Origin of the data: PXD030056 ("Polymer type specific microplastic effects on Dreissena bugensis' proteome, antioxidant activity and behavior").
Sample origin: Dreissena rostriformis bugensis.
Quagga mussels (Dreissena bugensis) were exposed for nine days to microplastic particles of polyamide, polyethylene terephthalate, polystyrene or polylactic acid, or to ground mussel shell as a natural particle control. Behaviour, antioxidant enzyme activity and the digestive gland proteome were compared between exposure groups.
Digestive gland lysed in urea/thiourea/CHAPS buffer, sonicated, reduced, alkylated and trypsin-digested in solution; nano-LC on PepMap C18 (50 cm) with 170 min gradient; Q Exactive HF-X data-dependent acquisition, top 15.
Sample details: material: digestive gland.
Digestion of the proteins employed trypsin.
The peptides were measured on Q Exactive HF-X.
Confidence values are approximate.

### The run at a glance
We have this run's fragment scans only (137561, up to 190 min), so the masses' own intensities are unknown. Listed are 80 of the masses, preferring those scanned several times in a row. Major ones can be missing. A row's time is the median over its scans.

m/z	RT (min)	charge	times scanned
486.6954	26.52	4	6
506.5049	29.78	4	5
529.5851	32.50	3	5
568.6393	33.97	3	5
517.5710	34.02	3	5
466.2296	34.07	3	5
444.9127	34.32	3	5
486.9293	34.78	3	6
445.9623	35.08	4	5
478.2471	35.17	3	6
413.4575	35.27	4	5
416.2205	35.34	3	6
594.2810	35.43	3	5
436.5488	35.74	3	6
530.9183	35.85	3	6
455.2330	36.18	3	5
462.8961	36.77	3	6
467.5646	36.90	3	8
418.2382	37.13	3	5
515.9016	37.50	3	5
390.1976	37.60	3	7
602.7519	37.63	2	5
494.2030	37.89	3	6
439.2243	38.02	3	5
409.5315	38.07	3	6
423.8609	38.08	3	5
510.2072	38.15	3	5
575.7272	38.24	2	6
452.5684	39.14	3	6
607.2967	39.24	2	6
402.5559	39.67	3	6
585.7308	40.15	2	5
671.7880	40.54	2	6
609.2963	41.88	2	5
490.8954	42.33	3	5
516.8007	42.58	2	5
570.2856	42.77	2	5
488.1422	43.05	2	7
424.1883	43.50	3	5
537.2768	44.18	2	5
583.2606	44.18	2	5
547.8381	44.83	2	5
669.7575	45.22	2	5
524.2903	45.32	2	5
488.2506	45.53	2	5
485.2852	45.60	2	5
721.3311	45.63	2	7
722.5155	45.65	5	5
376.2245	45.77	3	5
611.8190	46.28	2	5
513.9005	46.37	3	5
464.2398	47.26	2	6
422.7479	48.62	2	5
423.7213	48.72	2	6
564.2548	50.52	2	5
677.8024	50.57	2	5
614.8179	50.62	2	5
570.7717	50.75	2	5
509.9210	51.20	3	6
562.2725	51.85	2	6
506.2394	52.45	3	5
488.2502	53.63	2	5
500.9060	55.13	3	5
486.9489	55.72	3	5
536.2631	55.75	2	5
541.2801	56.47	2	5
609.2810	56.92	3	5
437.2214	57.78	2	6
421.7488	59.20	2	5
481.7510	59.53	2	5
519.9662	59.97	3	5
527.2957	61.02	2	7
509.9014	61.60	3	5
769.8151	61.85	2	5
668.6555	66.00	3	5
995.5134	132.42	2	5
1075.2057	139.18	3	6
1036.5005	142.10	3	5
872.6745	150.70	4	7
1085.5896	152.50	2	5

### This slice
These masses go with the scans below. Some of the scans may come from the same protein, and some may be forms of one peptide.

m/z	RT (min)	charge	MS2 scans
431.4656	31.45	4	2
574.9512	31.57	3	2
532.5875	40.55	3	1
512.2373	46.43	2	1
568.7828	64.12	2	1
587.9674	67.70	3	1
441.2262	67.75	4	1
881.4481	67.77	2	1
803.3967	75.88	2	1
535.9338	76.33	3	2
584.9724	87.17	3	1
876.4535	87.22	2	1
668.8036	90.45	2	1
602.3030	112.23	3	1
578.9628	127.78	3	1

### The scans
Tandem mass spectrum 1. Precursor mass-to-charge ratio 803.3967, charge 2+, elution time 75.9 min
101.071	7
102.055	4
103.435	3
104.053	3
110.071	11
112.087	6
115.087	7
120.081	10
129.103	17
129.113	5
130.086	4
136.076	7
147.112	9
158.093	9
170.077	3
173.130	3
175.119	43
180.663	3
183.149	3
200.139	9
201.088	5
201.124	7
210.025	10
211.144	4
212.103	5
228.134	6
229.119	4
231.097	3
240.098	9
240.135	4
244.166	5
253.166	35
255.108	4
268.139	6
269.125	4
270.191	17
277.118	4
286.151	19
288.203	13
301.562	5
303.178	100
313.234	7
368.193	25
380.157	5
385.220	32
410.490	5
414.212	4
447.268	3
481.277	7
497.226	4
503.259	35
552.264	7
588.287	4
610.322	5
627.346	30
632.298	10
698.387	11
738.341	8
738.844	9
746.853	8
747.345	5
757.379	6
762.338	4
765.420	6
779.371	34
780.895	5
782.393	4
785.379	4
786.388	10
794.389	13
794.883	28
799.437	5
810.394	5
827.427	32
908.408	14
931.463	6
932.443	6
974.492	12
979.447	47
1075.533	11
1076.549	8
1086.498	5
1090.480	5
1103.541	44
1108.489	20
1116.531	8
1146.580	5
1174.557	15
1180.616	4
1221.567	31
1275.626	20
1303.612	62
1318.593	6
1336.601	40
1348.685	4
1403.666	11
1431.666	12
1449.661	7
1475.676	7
Peak labels:
  101.071 imm Q
  102.055 imm E
  112.087 imm R-17
  120.081 imm F
  129.113 imm R
  158.093 y1-17
  175.119 y1
  201.088 int. EA
  201.124 int. DL-28
  229.119 int. DL
  253.166 b2-17
  270.191 b2
  277.118 int. EF
  286.151 y2-17
  303.178 y2
  368.193 b3-17
  385.220 b3
  414.212 b7^2
  481.277 b4-17
  503.259 y4
  552.264 b9^2
  610.322 b5-17
  627.346 b5
  632.298 y5
  698.387 b6
  738.341 y12-17^2
  738.844 y12-17^2+i
  746.853 y12^2
  762.338 y6-17
  779.371 y6
  794.389 precursor-18^2
  794.883 precursor-17^2
  810.394 b7-17
  827.427 b7
  908.408 y7
  974.492 b8
  979.447 y8
  1086.498 b9-17
  1090.480 y9-18
  1103.541 b9
  1108.489 y9
  1146.580 a10
  1174.557 b10
  1221.567 y10
  1275.626 a11
  1303.612 b11
  1318.593 y11-18
  1336.601 y11
  1431.666 b12
  1475.676 y12-17
Candidates, best first:
1) IRDLEAEFEAEQR	secure, 99%
Protein: Paramyosin (DPMN_112278, A0A9D4QQI0, Dreissena polymorpha)

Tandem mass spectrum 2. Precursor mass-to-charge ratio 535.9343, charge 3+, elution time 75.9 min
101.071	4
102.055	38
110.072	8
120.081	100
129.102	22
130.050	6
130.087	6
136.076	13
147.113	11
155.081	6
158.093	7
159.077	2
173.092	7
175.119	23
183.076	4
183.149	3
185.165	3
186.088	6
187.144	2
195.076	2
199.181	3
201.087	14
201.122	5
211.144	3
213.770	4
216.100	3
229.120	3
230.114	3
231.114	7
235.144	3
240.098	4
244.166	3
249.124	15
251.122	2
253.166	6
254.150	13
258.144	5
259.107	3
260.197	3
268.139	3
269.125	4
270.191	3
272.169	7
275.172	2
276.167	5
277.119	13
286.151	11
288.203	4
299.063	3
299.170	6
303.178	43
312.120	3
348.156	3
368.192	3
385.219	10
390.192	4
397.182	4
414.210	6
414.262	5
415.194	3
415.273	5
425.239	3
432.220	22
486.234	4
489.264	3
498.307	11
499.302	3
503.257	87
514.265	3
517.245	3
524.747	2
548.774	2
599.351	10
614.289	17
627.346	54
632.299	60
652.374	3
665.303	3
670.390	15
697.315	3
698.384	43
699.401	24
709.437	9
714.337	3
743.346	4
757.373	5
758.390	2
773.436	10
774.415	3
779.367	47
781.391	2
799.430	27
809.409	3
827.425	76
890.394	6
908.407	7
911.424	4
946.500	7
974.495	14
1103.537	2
The same neutral mass as scan 1, in a different charge state and at about the same time. Shared peaks include that scan's b8, b9, y1, y2, y4, y5, y6 and y7.
Peak labels:
  101.071 imm Q
  102.055 imm E
  120.081 imm F
  158.093 y1-17
  173.092 int. EA-28
  175.119 y1
  183.076 int. EA-18
  201.087 int. EA
  201.122 int. DL-28
  229.120 int. DL
  249.124 int. EF-28
  253.166 b2-17
  259.107 int. EF-18
  270.191 b2
  277.119 int. EF
  286.151 y2-17
  303.178 y2
  348.156 int. AEF
  368.192 b3-17
  385.219 b3
  390.192 y6^2
  414.210 y3-18
  415.194 y3-17
  432.220 y3
  486.234 y4-17
  498.307 b4
  503.257 y4
  514.265 int. RDLE
  599.351 a5
  614.289 y5-18
  627.346 b5
  632.299 y5
  670.390 a6
  698.384 b6
  779.367 y6
  799.430 a7
  809.409 b7-18
  827.425 b7
  890.394 y7-18
  908.407 y7
  946.500 a8
  974.495 b8
  1103.537 b9
Candidates, best first:
1) IRDLEAEFEAEQR	secure, 99%
Protein: Paramyosin (DPMN_112278, A0A9D4QQI0, Dreissena polymorpha)

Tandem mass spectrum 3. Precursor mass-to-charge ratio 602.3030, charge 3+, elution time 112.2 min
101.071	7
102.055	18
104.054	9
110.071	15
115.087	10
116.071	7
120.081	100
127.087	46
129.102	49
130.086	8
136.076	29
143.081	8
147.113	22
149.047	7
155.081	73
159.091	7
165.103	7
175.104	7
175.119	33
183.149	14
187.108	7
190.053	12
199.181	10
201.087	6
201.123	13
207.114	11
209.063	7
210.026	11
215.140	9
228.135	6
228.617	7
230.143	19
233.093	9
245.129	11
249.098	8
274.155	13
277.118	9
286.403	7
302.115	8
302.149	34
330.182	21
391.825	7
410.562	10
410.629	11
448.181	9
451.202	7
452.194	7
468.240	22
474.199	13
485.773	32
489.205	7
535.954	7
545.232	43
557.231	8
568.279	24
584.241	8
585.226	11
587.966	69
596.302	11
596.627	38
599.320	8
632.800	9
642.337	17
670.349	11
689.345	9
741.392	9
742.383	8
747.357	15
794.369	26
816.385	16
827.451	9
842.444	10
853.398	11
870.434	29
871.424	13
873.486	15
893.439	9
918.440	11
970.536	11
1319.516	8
Peak labels:
  101.071 imm Q
  102.055 imm E
  120.081 imm F
  129.102 a1
  175.119 y1
  230.143 y3^2
  330.182 y5^2
  468.240 y7^2
  568.279 y9^2
  596.302 precursor-18^3
  596.627 precursor-17^3
  632.800 y10^2
  642.337 y5-17
  670.349 b5
  689.345 y11^2
  741.392 b6
  816.385 y13-17^2
  853.398 b7-17
  870.434 b7
  918.440 y7-17
Candidates, best first:
1) [+43.0058]-IRDLEAEFEAEQRR	uncertain, 60%
Protein: Paramyosin (DPMN_112278, A0A9D4QQI0, Dreissena polymorpha), if the peptide is right

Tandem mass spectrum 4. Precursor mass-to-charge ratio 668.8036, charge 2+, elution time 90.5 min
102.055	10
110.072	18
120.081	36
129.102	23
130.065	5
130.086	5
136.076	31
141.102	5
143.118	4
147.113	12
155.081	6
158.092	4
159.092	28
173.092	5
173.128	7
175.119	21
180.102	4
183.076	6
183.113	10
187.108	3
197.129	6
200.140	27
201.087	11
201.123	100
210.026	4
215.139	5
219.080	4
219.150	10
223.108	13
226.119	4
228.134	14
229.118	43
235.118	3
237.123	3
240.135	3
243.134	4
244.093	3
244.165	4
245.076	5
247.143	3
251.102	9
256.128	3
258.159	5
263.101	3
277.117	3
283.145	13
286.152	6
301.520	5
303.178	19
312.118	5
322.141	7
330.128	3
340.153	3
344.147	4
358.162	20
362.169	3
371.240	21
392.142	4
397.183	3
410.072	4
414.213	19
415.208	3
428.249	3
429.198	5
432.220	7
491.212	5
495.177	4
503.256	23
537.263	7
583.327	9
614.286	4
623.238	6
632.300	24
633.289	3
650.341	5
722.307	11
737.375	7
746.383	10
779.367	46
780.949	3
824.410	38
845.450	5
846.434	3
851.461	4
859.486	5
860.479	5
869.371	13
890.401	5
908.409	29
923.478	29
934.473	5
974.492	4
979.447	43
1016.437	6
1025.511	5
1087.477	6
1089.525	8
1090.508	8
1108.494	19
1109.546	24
Relative to scan 1, the neutral mass is about 269.19 Da lighter. Recurring here: that scan's y1, y2, y4, y5, y6, y7, y8 and y9. Shifted by that mass: that scan's b5 to 358.162 (b3 here), b6 to 429.198 (b4 here).
Peak labels:
  102.055 imm E
  120.081 imm F
  158.092 y1-17
  173.092 int. EA-28
  175.119 y1
  183.076 int. EA-18
  201.087 int. EA
  201.123 a2
  215.139 int. LE-28
  229.118 b2
  243.134 int. LE
  277.117 int. EF
  286.152 y2-17
  303.178 y2
  312.118 int. EAE-18
  330.128 int. EAE
  340.153 b3-18
  358.162 b3
  414.213 y3-18
  429.198 b4
  432.220 y3
  503.256 y4
  614.286 y5-18
  632.300 y5
  779.367 y6
  890.401 y7-18
  908.409 y7
  979.447 y8
  1108.494 y9
Candidates, best first:
1) DLEAEFEAEQR	secure, 99%
Protein: Paramyosin (DPMN_112278, A0A9D4QQI0, Dreissena polymorpha)

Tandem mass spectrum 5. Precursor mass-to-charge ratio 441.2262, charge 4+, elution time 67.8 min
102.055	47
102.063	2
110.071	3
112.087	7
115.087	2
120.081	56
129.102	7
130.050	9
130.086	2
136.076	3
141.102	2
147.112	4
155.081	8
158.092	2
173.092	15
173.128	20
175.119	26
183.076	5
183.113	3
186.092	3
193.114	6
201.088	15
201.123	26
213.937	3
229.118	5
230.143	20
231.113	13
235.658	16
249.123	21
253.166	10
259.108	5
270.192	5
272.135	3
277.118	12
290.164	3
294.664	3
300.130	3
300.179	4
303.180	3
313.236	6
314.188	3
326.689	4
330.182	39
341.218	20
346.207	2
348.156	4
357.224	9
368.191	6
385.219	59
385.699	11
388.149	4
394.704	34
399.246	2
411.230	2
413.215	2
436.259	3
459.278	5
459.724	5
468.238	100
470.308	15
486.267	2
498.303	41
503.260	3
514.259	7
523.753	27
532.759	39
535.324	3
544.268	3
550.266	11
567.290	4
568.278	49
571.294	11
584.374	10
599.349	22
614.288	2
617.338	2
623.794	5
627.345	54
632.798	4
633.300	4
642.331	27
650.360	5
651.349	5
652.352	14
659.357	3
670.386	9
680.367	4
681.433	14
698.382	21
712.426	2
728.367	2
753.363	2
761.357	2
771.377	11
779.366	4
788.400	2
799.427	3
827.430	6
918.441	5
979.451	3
Compared with scan 2, this peptide measures about 156.09 Da heavier. Shared peaks include that scan's b2, b3, b4, b5, b6, b7 and y1. Moved by the same mass, divided by the ion's charge: scan 2's y2 to 459.278 (y3 here), y4 to 659.357 (y5 here), y5 to 788.400 (y6 here), y6^2 to 468.238 (y7^2 here).
Peak labels:
  102.055 imm E
  112.087 imm R-17
  120.081 imm F
  158.092 y1-17
  173.092 int. EA-28
  175.119 y1
  183.076 int. EA-18
  193.114 b3^2
  201.088 int. EA
  201.123 int. DL-28
  229.118 int. DL
  230.143 y3^2
  249.123 int. EF-28
  253.166 b2-17
  259.108 int. EF-18
  270.192 b2
  272.135 int. RD
  277.118 int. EF
  294.664 y4^2
  330.182 y5^2
  348.156 int. AEF
  357.224 a3
  368.191 b3-17
  385.219 b3
  385.699 y6-18^2
  394.704 y6^2
  459.278 y3
  459.724 y7-17^2
  468.238 y7^2
  470.308 a4
  498.303 b4
  514.259 int. RDLE
  523.753 y8-18^2
  532.759 y8^2
  568.278 y9^2
  571.294 y4-17
  599.349 a5
  623.794 y10-18^2
  627.345 b5
  632.798 y10^2
  633.300 y10^2+i
  642.331 y5-17
  659.357 y5
  670.386 a6
  680.367 b6-18
  698.382 b6
  771.377 y6-17
  788.400 y6
  799.427 a7
  827.430 b7
  918.441 y7-17
Candidates, best first:
1) IRDLEAEFEAEQRR	secure, 99%
Protein: Paramyosin (DPMN_112278, A0A9D4QQI0, Dreissena polymorpha)

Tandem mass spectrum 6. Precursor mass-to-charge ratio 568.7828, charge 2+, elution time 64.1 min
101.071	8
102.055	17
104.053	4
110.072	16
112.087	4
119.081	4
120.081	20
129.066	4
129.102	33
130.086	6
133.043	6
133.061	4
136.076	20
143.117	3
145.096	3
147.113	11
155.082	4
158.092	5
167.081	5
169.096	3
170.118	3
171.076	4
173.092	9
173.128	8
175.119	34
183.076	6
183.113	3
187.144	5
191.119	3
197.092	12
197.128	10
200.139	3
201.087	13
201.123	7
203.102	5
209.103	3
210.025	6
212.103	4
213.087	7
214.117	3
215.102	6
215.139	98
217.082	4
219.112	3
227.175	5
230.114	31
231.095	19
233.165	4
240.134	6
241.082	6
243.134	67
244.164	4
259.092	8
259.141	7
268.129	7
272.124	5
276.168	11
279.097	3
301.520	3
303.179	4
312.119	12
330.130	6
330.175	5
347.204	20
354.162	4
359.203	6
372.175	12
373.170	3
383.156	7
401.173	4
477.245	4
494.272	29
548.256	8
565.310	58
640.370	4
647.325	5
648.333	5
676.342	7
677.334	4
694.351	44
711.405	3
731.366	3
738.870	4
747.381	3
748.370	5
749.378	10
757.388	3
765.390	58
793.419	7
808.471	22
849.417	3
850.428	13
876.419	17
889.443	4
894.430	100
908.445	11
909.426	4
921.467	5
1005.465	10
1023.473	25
Peak labels:
  102.055 imm E
  112.087 imm R-17
  120.081 imm F
  145.096 int. AT-28
  155.082 int. AT-18
  158.092 y1-17
  173.092 int. AT
  175.119 y1
  183.076 int. EA-18
  191.119 int. AF-28
  201.087 int. EA
  215.139 a2
  219.112 int. AF
  231.095 int. EE-28
  241.082 int. EE-18
  243.134 b2
  259.092 int. EE
  259.141 y2-17
  272.124 int. AEA
  276.168 y2
  312.119 int. EEA-18
  330.130 int. EEA
  330.175 y3-17
  347.204 y3
  354.162 b3-18
  372.175 b3
  477.245 y4-17
  494.272 y4
  565.310 y5
  676.342 y6-18
  694.351 y6
  747.381 y7-18
  748.370 y7-17
  765.390 y7
  876.419 y8-18
  894.430 y8
  1005.465 y9-18
  1023.473 y9
Candidates, best first:
1) LEEAEAFATR	secure, 99%
Protein: Paramyosin (DPMN_112278, A0A9D4QQI0, Dreissena polymorpha)

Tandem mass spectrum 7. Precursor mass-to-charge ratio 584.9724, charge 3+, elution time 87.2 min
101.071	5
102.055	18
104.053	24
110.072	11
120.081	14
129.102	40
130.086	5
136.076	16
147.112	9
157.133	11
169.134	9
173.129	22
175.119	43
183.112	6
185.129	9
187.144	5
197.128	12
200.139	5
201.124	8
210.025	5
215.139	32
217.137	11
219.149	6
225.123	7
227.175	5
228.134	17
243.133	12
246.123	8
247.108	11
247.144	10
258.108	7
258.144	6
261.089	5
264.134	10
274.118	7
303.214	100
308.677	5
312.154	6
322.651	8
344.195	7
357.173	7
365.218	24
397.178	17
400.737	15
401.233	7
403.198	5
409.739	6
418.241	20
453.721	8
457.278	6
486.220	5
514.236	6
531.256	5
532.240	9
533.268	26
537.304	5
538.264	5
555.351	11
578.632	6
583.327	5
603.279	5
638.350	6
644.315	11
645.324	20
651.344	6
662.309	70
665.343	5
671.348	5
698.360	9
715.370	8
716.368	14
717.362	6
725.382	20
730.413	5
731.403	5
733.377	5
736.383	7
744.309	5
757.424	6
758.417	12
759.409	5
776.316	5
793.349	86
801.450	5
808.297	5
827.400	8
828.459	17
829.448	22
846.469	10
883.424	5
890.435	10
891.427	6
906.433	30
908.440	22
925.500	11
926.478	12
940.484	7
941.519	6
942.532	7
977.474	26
Peak labels:
  101.071 a1
  102.055 imm E
  104.053 imm M
  136.076 imm Y
  157.133 int. LA-28
  175.119 y1
  185.129 int. LA
  215.139 int. EL-28
  225.123 int. EL-18
  227.175 int. LL
  243.133 int. EL
  258.144 int. KE
  261.089 int. ME
  264.134 a2
  274.118 b2-18
  303.214 y2
  322.651 y5-18^2
  397.178 y6^2
  403.198 b3-17
  418.241 y3
  453.721 y7^2
  531.256 b4-18
  532.240 b4-17
  533.268 y4
  578.632 precursor-18^3
  645.324 b5-17
  662.309 y5
  757.424 b6-18
  776.316 y6-17
  793.349 y6
  828.459 b7-18
  829.448 b7-17
  846.469 b7
  906.433 y7
  942.532 b8-17
  977.474 y8
Candidates, best first:
1) QYKELLALMEDDKR picked at isotope +1	secure, 99%
Protein: Paramyosin (DPMN_112278, A0A9D4QQI0, Dreissena polymorpha)

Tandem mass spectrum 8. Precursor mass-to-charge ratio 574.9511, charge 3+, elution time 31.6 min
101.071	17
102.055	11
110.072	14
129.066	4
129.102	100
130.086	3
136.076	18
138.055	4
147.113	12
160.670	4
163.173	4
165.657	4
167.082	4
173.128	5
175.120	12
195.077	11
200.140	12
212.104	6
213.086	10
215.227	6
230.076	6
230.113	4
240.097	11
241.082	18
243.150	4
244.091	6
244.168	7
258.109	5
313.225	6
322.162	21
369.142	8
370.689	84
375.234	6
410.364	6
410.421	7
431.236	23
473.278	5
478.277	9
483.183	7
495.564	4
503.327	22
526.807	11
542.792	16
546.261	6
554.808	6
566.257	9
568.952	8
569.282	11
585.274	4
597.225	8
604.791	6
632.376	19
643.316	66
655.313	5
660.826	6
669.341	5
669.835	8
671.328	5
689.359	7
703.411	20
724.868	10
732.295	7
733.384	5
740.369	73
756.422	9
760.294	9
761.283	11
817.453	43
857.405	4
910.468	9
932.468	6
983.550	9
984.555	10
Peak labels:
  101.071 a1
  102.055 imm E
  129.102 y1-18
  130.086 y1-17
  136.076 imm Y
  147.113 y1
  200.140 y3-17^2
  230.113 a2
  240.097 b2-18
  241.082 b2-17
  258.109 b2
  369.142 b3-17
  473.278 y8^2
  483.183 b4-18
  503.327 y4
  554.808 y9^2
  568.952 precursor-18^3
  569.282 precursor-17^3
  597.225 b5-18
  632.376 y5
  660.826 y11-17^2
  669.341 y11^2
  703.411 y6
  724.868 y12-17^2
  733.384 y12^2
  760.294 b6-18
  761.283 b6-17
  817.453 y7
Candidates, best first:
1) QEQDNYKNAESLRK	secure, 99%
Protein: Paramyosin (DPMN_112278, A0A9D4QQI0, Dreissena polymorpha)

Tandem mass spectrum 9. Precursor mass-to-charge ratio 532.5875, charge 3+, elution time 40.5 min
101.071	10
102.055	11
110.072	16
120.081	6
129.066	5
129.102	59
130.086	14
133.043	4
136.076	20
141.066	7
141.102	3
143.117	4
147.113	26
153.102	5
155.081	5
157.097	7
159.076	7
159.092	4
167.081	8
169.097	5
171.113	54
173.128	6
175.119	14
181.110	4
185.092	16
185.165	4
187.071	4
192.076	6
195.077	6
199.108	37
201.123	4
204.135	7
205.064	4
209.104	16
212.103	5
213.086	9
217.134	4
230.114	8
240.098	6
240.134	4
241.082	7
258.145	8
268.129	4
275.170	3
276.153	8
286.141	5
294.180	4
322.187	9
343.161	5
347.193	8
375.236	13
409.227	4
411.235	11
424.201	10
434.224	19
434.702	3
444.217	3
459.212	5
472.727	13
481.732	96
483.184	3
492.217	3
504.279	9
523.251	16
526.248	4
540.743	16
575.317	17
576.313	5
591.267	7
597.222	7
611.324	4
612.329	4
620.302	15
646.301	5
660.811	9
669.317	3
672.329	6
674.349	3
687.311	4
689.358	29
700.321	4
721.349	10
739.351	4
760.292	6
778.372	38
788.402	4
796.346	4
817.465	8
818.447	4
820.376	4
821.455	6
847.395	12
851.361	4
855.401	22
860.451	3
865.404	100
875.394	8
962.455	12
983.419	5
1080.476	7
Peak labels:
  101.071 a1
  102.055 imm E
  136.076 imm Y
  175.119 y1
  230.114 a2
  240.098 b2-18
  241.082 b2-17
  375.236 y3
  409.227 y7^2
  483.184 b4-18
  504.279 y4
  526.248 precursor-18^3
  575.317 y5
  597.222 b5-18
  660.811 y11-17^2
  672.329 y6-17
  689.358 y6
  760.292 b6-18
Candidates, best first:
1) QEQDNYKNAESLR picked at isotope +1	secure, 99%
Protein: Paramyosin (DPMN_112278, A0A9D4QQI0, Dreissena polymorpha)

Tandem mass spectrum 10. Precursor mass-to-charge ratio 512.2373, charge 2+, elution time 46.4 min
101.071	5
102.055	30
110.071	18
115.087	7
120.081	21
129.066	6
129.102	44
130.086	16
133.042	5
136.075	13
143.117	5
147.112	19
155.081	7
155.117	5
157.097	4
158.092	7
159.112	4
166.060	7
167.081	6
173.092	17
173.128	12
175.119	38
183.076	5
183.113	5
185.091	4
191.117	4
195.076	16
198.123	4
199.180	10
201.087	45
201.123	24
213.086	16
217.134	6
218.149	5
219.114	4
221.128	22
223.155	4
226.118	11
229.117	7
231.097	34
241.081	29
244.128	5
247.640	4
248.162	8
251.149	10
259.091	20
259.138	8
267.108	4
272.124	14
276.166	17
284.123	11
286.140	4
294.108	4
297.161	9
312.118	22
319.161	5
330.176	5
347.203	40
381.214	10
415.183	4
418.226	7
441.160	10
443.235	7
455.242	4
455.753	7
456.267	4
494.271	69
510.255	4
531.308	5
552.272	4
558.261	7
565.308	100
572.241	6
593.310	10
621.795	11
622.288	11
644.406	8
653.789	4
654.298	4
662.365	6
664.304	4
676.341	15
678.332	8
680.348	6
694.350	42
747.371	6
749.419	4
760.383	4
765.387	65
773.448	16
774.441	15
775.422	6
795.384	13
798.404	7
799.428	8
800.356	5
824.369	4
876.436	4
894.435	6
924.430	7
Against scan 6, the neutral mass is about 113.09 Da lighter. Recurring here: scan 6's y1, y2, y3, y4, y5, y6, y7 and y8. Moved by the same mass: that scan's b3 to 259.091 (b2 here).
Peak labels:
  102.055 a1
  120.081 imm F
  155.081 int. AT-18
  158.092 y1-17
  173.092 int. AT
  175.119 y1
  183.076 int. EA-18
  191.117 int. AF-28
  201.087 int. EA
  219.114 int. AF
  231.097 a2
  241.081 b2-18
  247.640 y4^2
  259.091 b2
  259.138 y2-17
  272.124 int. AEA
  276.166 y2
  312.118 b3-18
  330.176 y3-17
  347.203 y3
  441.160 b4-18
  494.271 y4
  565.308 y5
  676.341 y6-18
  694.350 y6
  747.371 y7-18
  765.387 y7
  894.435 y8
Candidates, best first:
1) EEAEAFATR	secure, 99%
Protein: Paramyosin (DPMN_112278, A0A9D4QQI0, Dreissena polymorpha)

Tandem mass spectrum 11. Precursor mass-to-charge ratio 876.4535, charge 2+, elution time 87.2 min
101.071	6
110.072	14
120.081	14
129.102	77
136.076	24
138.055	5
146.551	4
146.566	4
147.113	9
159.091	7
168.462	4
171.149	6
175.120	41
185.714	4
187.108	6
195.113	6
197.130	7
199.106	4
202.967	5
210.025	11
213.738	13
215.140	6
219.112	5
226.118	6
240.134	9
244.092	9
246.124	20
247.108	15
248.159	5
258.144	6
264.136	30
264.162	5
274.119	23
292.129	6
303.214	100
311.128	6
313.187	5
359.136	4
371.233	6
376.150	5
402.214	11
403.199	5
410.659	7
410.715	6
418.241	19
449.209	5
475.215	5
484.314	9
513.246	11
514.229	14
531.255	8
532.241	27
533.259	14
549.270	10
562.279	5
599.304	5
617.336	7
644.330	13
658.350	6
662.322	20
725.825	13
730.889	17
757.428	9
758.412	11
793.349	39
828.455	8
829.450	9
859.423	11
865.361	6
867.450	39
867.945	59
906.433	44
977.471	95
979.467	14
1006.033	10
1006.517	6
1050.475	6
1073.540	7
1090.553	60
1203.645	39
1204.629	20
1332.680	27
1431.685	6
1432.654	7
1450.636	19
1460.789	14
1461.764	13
Peak labels:
  101.071 a1
  136.076 imm Y
  175.120 y1
  240.134 int. KE-18
  258.144 int. KE
  264.136 a2
  274.119 b2-18
  292.129 b2
  303.214 y2
  402.214 b3-18
  403.199 b3-17
  418.241 y3
  484.314 int. KELL
  531.255 b4-18
  532.241 b4-17
  549.270 b4
  730.889 y12^2
  757.428 b6-18
  758.412 b6-17
  793.349 y6
  828.455 b7-18
  829.450 b7-17
  867.450 precursor-18^2
  867.945 precursor-17^2
  906.433 y7
  977.471 y8
  1073.540 y9-17
  1090.553 y9
  1203.645 y10
  1332.680 y11
  1431.685 b12-18
  1432.654 b12-17
  1460.789 y12
Candidates, best first:
1) QYKELLALMEDDKR	secure, 99%
Protein: Paramyosin (DPMN_112278, A0A9D4QQI0, Dreissena polymorpha)

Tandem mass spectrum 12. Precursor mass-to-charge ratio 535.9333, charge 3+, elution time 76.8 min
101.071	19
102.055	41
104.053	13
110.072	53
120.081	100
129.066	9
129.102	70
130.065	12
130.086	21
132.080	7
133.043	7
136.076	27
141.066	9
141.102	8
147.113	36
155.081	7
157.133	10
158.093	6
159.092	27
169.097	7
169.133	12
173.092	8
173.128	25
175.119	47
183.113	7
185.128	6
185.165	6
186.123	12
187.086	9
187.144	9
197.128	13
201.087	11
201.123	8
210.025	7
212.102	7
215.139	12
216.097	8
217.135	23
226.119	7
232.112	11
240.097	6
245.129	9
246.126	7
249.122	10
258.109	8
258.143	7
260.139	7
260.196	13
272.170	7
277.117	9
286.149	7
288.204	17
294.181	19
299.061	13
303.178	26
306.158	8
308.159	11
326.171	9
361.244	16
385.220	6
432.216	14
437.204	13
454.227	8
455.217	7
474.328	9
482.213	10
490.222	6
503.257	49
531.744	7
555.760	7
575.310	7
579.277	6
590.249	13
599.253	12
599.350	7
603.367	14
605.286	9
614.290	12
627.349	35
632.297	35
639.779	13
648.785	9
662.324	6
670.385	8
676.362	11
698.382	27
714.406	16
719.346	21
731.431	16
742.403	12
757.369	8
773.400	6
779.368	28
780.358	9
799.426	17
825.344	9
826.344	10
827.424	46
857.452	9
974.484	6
The same neutral mass as scan 1, in a different charge state. The peaks in common include scan 1's b6, b7, b8, y1, y2, y4, y5 and y6.
Peak labels:
  101.071 imm Q
  102.055 imm E
  120.081 imm F
  158.093 y1-17
  175.119 y1
  286.149 y2-17
  303.178 y2
  385.220 b3
  432.216 y3
  490.222 y8^2
  503.257 y4
  579.277 b10-17^2
  599.350 a5
  614.290 y5-18
  627.349 b5
  632.297 y5
  670.385 a6
  698.382 b6
  779.368 y6
  799.426 a7
  827.424 b7
  974.484 b8
Candidates, best first:
1) IRDLEAEFEAEQR	secure, 99%
Protein: Paramyosin (DPMN_112278, A0A9D4QQI0, Dreissena polymorpha)

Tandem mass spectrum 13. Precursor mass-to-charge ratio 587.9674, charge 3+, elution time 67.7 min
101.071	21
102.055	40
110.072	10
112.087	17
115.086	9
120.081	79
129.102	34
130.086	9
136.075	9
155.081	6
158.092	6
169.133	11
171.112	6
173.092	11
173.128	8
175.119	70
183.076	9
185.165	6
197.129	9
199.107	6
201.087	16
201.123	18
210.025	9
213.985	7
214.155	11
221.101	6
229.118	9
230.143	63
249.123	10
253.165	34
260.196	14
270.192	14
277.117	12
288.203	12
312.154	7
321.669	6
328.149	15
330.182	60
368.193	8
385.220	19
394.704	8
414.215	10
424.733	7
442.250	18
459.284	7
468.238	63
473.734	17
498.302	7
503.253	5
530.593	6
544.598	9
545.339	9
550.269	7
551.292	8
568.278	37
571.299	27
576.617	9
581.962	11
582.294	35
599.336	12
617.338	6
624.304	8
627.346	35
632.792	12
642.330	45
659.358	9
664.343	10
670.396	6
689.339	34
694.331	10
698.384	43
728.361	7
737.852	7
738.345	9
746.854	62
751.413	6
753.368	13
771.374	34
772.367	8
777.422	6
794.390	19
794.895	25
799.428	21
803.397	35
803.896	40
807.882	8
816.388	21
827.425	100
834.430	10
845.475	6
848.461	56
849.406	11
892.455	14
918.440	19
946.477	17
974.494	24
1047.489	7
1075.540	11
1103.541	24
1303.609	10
The same neutral mass as scan 5, at another charge and at about the same time. Shared peaks include that scan's b7, y1, y3^2, y5, y5^2, y6^2, y7^2 and y9^2.
Peak labels:
  101.071 imm Q
  102.055 imm E
  112.087 imm R-17
  120.081 imm F
  158.092 y1-17
  173.092 int. EA-28
  175.119 y1
  183.076 int. EA-18
  201.087 int. EA
  201.123 int. DL-28
  229.118 int. DL
  230.143 y3^2
  249.123 int. EF-28
  253.165 b2-17
  270.192 b2
  277.117 int. EF
  321.669 y5-17^2
  330.182 y5^2
  368.193 b3-17
  385.220 b3
  394.704 y6^2
  414.215 b7^2
  442.250 y3-17
  468.238 y7^2
  498.302 b4
  550.269 y13^3
  568.278 y9^2
  571.299 y4-17
  581.962 precursor-18^3
  582.294 precursor-17^3
  627.346 b5
  642.330 y5-17
  659.358 y5
  689.339 y11^2
  698.384 b6
  737.852 y12-18^2
  738.345 y12-17^2
  746.854 y12^2
  771.374 y6-17
  794.390 b13^2
  794.895 b13^2+i
  799.428 a7
  816.388 y13-17^2
  827.425 b7
  918.440 y7-17
  974.494 b8
  1047.489 y8-17
  1075.540 a9
  1103.541 b9
  1303.609 b11
Candidates, best first:
1) IRDLEAEFEAEQRR	secure, 99%
Protein: Paramyosin (DPMN_112278, A0A9D4QQI0, Dreissena polymorpha)

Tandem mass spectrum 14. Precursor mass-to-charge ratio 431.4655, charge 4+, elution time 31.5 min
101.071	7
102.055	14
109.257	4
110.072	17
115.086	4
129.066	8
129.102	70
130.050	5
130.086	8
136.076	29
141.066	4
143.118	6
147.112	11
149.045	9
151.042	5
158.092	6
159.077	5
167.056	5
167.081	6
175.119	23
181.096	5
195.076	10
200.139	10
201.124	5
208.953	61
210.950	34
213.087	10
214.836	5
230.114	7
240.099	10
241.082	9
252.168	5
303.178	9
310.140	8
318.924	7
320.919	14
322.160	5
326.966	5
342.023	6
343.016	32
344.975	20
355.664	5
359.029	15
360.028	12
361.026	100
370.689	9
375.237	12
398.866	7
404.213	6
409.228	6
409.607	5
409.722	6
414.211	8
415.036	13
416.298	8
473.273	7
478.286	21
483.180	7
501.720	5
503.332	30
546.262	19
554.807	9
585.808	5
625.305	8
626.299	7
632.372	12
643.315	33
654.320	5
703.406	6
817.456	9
Same neutral mass as scan 8, at another charge and at about the same time. Recurring here: that scan's y1, y4, y5, y6, y7, y8^2 and y9^2.
Peak labels:
  101.071 a1
  102.055 imm E
  129.102 y1-18
  130.086 y1-17
  136.076 imm Y
  147.112 y1
  200.139 y3-17^2
  230.114 a2
  240.099 b2-18
  241.082 b2-17
  252.168 y4^2
  409.228 y7^2
  416.298 y3
  473.273 y8^2
  483.180 b4-18
  501.720 b8-18^2
  503.332 y4
  554.807 y9^2
  632.372 y5
  703.406 y6
  817.456 y7
Candidates, best first:
1) QEQDNYKNAESLRK	secure, 99%
Protein: Paramyosin (DPMN_112278, A0A9D4QQI0, Dreissena polymorpha)

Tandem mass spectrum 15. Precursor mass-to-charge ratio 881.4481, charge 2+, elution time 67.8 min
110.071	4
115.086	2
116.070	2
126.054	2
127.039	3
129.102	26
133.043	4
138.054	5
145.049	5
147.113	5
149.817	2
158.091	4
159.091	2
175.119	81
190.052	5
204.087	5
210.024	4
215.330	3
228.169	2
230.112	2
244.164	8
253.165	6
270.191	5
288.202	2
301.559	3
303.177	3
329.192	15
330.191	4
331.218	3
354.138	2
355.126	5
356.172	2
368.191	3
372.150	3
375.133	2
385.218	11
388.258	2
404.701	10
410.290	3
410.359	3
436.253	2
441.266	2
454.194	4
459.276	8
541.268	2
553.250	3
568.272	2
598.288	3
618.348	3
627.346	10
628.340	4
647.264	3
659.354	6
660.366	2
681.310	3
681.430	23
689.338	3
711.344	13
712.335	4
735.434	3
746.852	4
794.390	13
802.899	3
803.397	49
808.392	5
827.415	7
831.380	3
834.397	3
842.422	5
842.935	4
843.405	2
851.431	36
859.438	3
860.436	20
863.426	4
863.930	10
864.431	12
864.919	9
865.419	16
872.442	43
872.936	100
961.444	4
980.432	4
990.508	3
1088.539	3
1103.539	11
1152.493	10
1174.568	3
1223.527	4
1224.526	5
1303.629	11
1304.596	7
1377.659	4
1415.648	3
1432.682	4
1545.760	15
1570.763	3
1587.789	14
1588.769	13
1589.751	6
The same neutral mass as scan 13, in a different charge state and at about the same time. Shared peaks include scan 13's b9, b11, b13^2, y1, y5, y9^2, y11^2 and y12^2.
Peak labels:
  158.091 y1-17
  175.119 y1
  253.165 b2-17
  270.191 b2
  331.218 y2
  368.191 b3-17
  385.218 b3
  441.266 y3-18
  459.276 y3
  568.272 y9^2
  627.346 b5
  659.354 y5
  689.338 y11^2
  746.852 y12^2
  794.390 b13^2
  827.415 b7
  872.442 precursor-18^2
  872.936 precursor-17^2
  1103.539 b9
  1174.568 b10
  1303.629 b11
  1377.659 y11
  1570.763 b13-17
  1587.789 b13
Candidates, best first:
1) IRDLEAEFEAEQRR	secure, 99%
Protein: Paramyosin (DPMN_112278, A0A9D4QQI0, Dreissena polymorpha)

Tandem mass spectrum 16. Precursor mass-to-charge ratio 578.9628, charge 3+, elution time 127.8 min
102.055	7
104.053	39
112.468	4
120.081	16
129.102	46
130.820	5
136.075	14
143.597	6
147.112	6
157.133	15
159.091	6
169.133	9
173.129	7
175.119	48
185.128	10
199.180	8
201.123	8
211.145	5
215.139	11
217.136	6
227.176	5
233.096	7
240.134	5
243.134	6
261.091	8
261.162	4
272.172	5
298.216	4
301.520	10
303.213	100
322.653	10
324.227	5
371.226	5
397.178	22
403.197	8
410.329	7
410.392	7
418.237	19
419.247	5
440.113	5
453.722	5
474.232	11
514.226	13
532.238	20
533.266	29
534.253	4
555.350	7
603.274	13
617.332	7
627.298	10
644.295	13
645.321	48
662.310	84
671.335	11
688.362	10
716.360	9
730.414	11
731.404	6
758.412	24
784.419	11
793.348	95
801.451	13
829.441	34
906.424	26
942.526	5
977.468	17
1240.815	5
Relative to scan 11, this peptide measures about 17.03 Da lighter. Recurring here: that scan's y1, y2, y3, y6, y7 and y8. Moved by the same mass: that scan's b4 to 532.238.
Peak labels:
  102.055 imm E
  104.053 imm M
  136.075 imm Y
  143.597 y2-17^2
  157.133 int. LA-28
  175.119 y1
  185.128 int. LA
  199.180 int. LL-28
  215.139 int. EL-28
  227.176 int. LL
  233.096 int. ME-28
  243.134 int. EL
  261.091 int. ME
  303.213 y2
  322.653 y5-18^2
  371.226 int. KEL
  397.178 y6^2
  403.197 b3
  418.237 y3
  453.722 y7^2
  514.226 b4-18
  532.238 b4
  533.266 y4
  617.332 a5
  644.295 y5-18
  645.321 b5
  662.310 y5
  730.414 a6
  758.412 b6
  793.348 y6
  801.451 a7
  829.441 b7
  906.424 y7
  942.526 b8
  977.468 y8
Candidates, best first:
1) [-17.0265]-QYKELLALMEDDKR	secure, 99%
Protein: Paramyosin (DPMN_112278, A0A9D4QQI0, Dreissena polymorpha)

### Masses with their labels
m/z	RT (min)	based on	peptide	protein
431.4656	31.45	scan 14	QEQDNYKNAESLRK	Paramyosin (A0A9D4QQI0)
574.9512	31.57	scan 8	QEQDNYKNAESLRK	Paramyosin (A0A9D4QQI0)
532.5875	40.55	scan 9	QEQDNYKNAESLR picked at isotope +1	Paramyosin (A0A9D4QQI0)
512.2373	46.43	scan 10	EEAEAFATR	Paramyosin (A0A9D4QQI0)
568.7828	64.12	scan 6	LEEAEAFATR	Paramyosin (A0A9D4QQI0)
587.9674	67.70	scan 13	IRDLEAEFEAEQRR	Paramyosin (A0A9D4QQI0)
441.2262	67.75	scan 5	IRDLEAEFEAEQRR	Paramyosin (A0A9D4QQI0)
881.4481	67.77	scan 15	IRDLEAEFEAEQRR	Paramyosin (A0A9D4QQI0)
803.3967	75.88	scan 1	IRDLEAEFEAEQR	Paramyosin (A0A9D4QQI0)
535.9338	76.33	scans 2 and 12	IRDLEAEFEAEQR	Paramyosin (A0A9D4QQI0)
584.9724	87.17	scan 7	QYKELLALMEDDKR picked at isotope +1	Paramyosin (A0A9D4QQI0)
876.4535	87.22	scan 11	QYKELLALMEDDKR	Paramyosin (A0A9D4QQI0)
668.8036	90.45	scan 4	DLEAEFEAEQR	Paramyosin (A0A9D4QQI0)
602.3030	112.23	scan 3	[+43.0058]-IRDLEAEFEAEQRR (uncertain)	Paramyosin (A0A9D4QQI0), if the peptide is right
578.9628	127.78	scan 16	[-17.0265]-QYKELLALMEDDKR	Paramyosin (A0A9D4QQI0)

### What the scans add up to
- Scans 1, 2, 4, 5, 6, 7, 8, 9, 10, 11, 12, 13, 14, 15 and 16: 8 peptides of Paramyosin (DPMN_112278, A0A9D4QQI0, Dreissena polymorpha). These scans cover residues 694-707, 720-729, 742-755 and 769-782 of its 868 residues. Scan 3 may belong here too.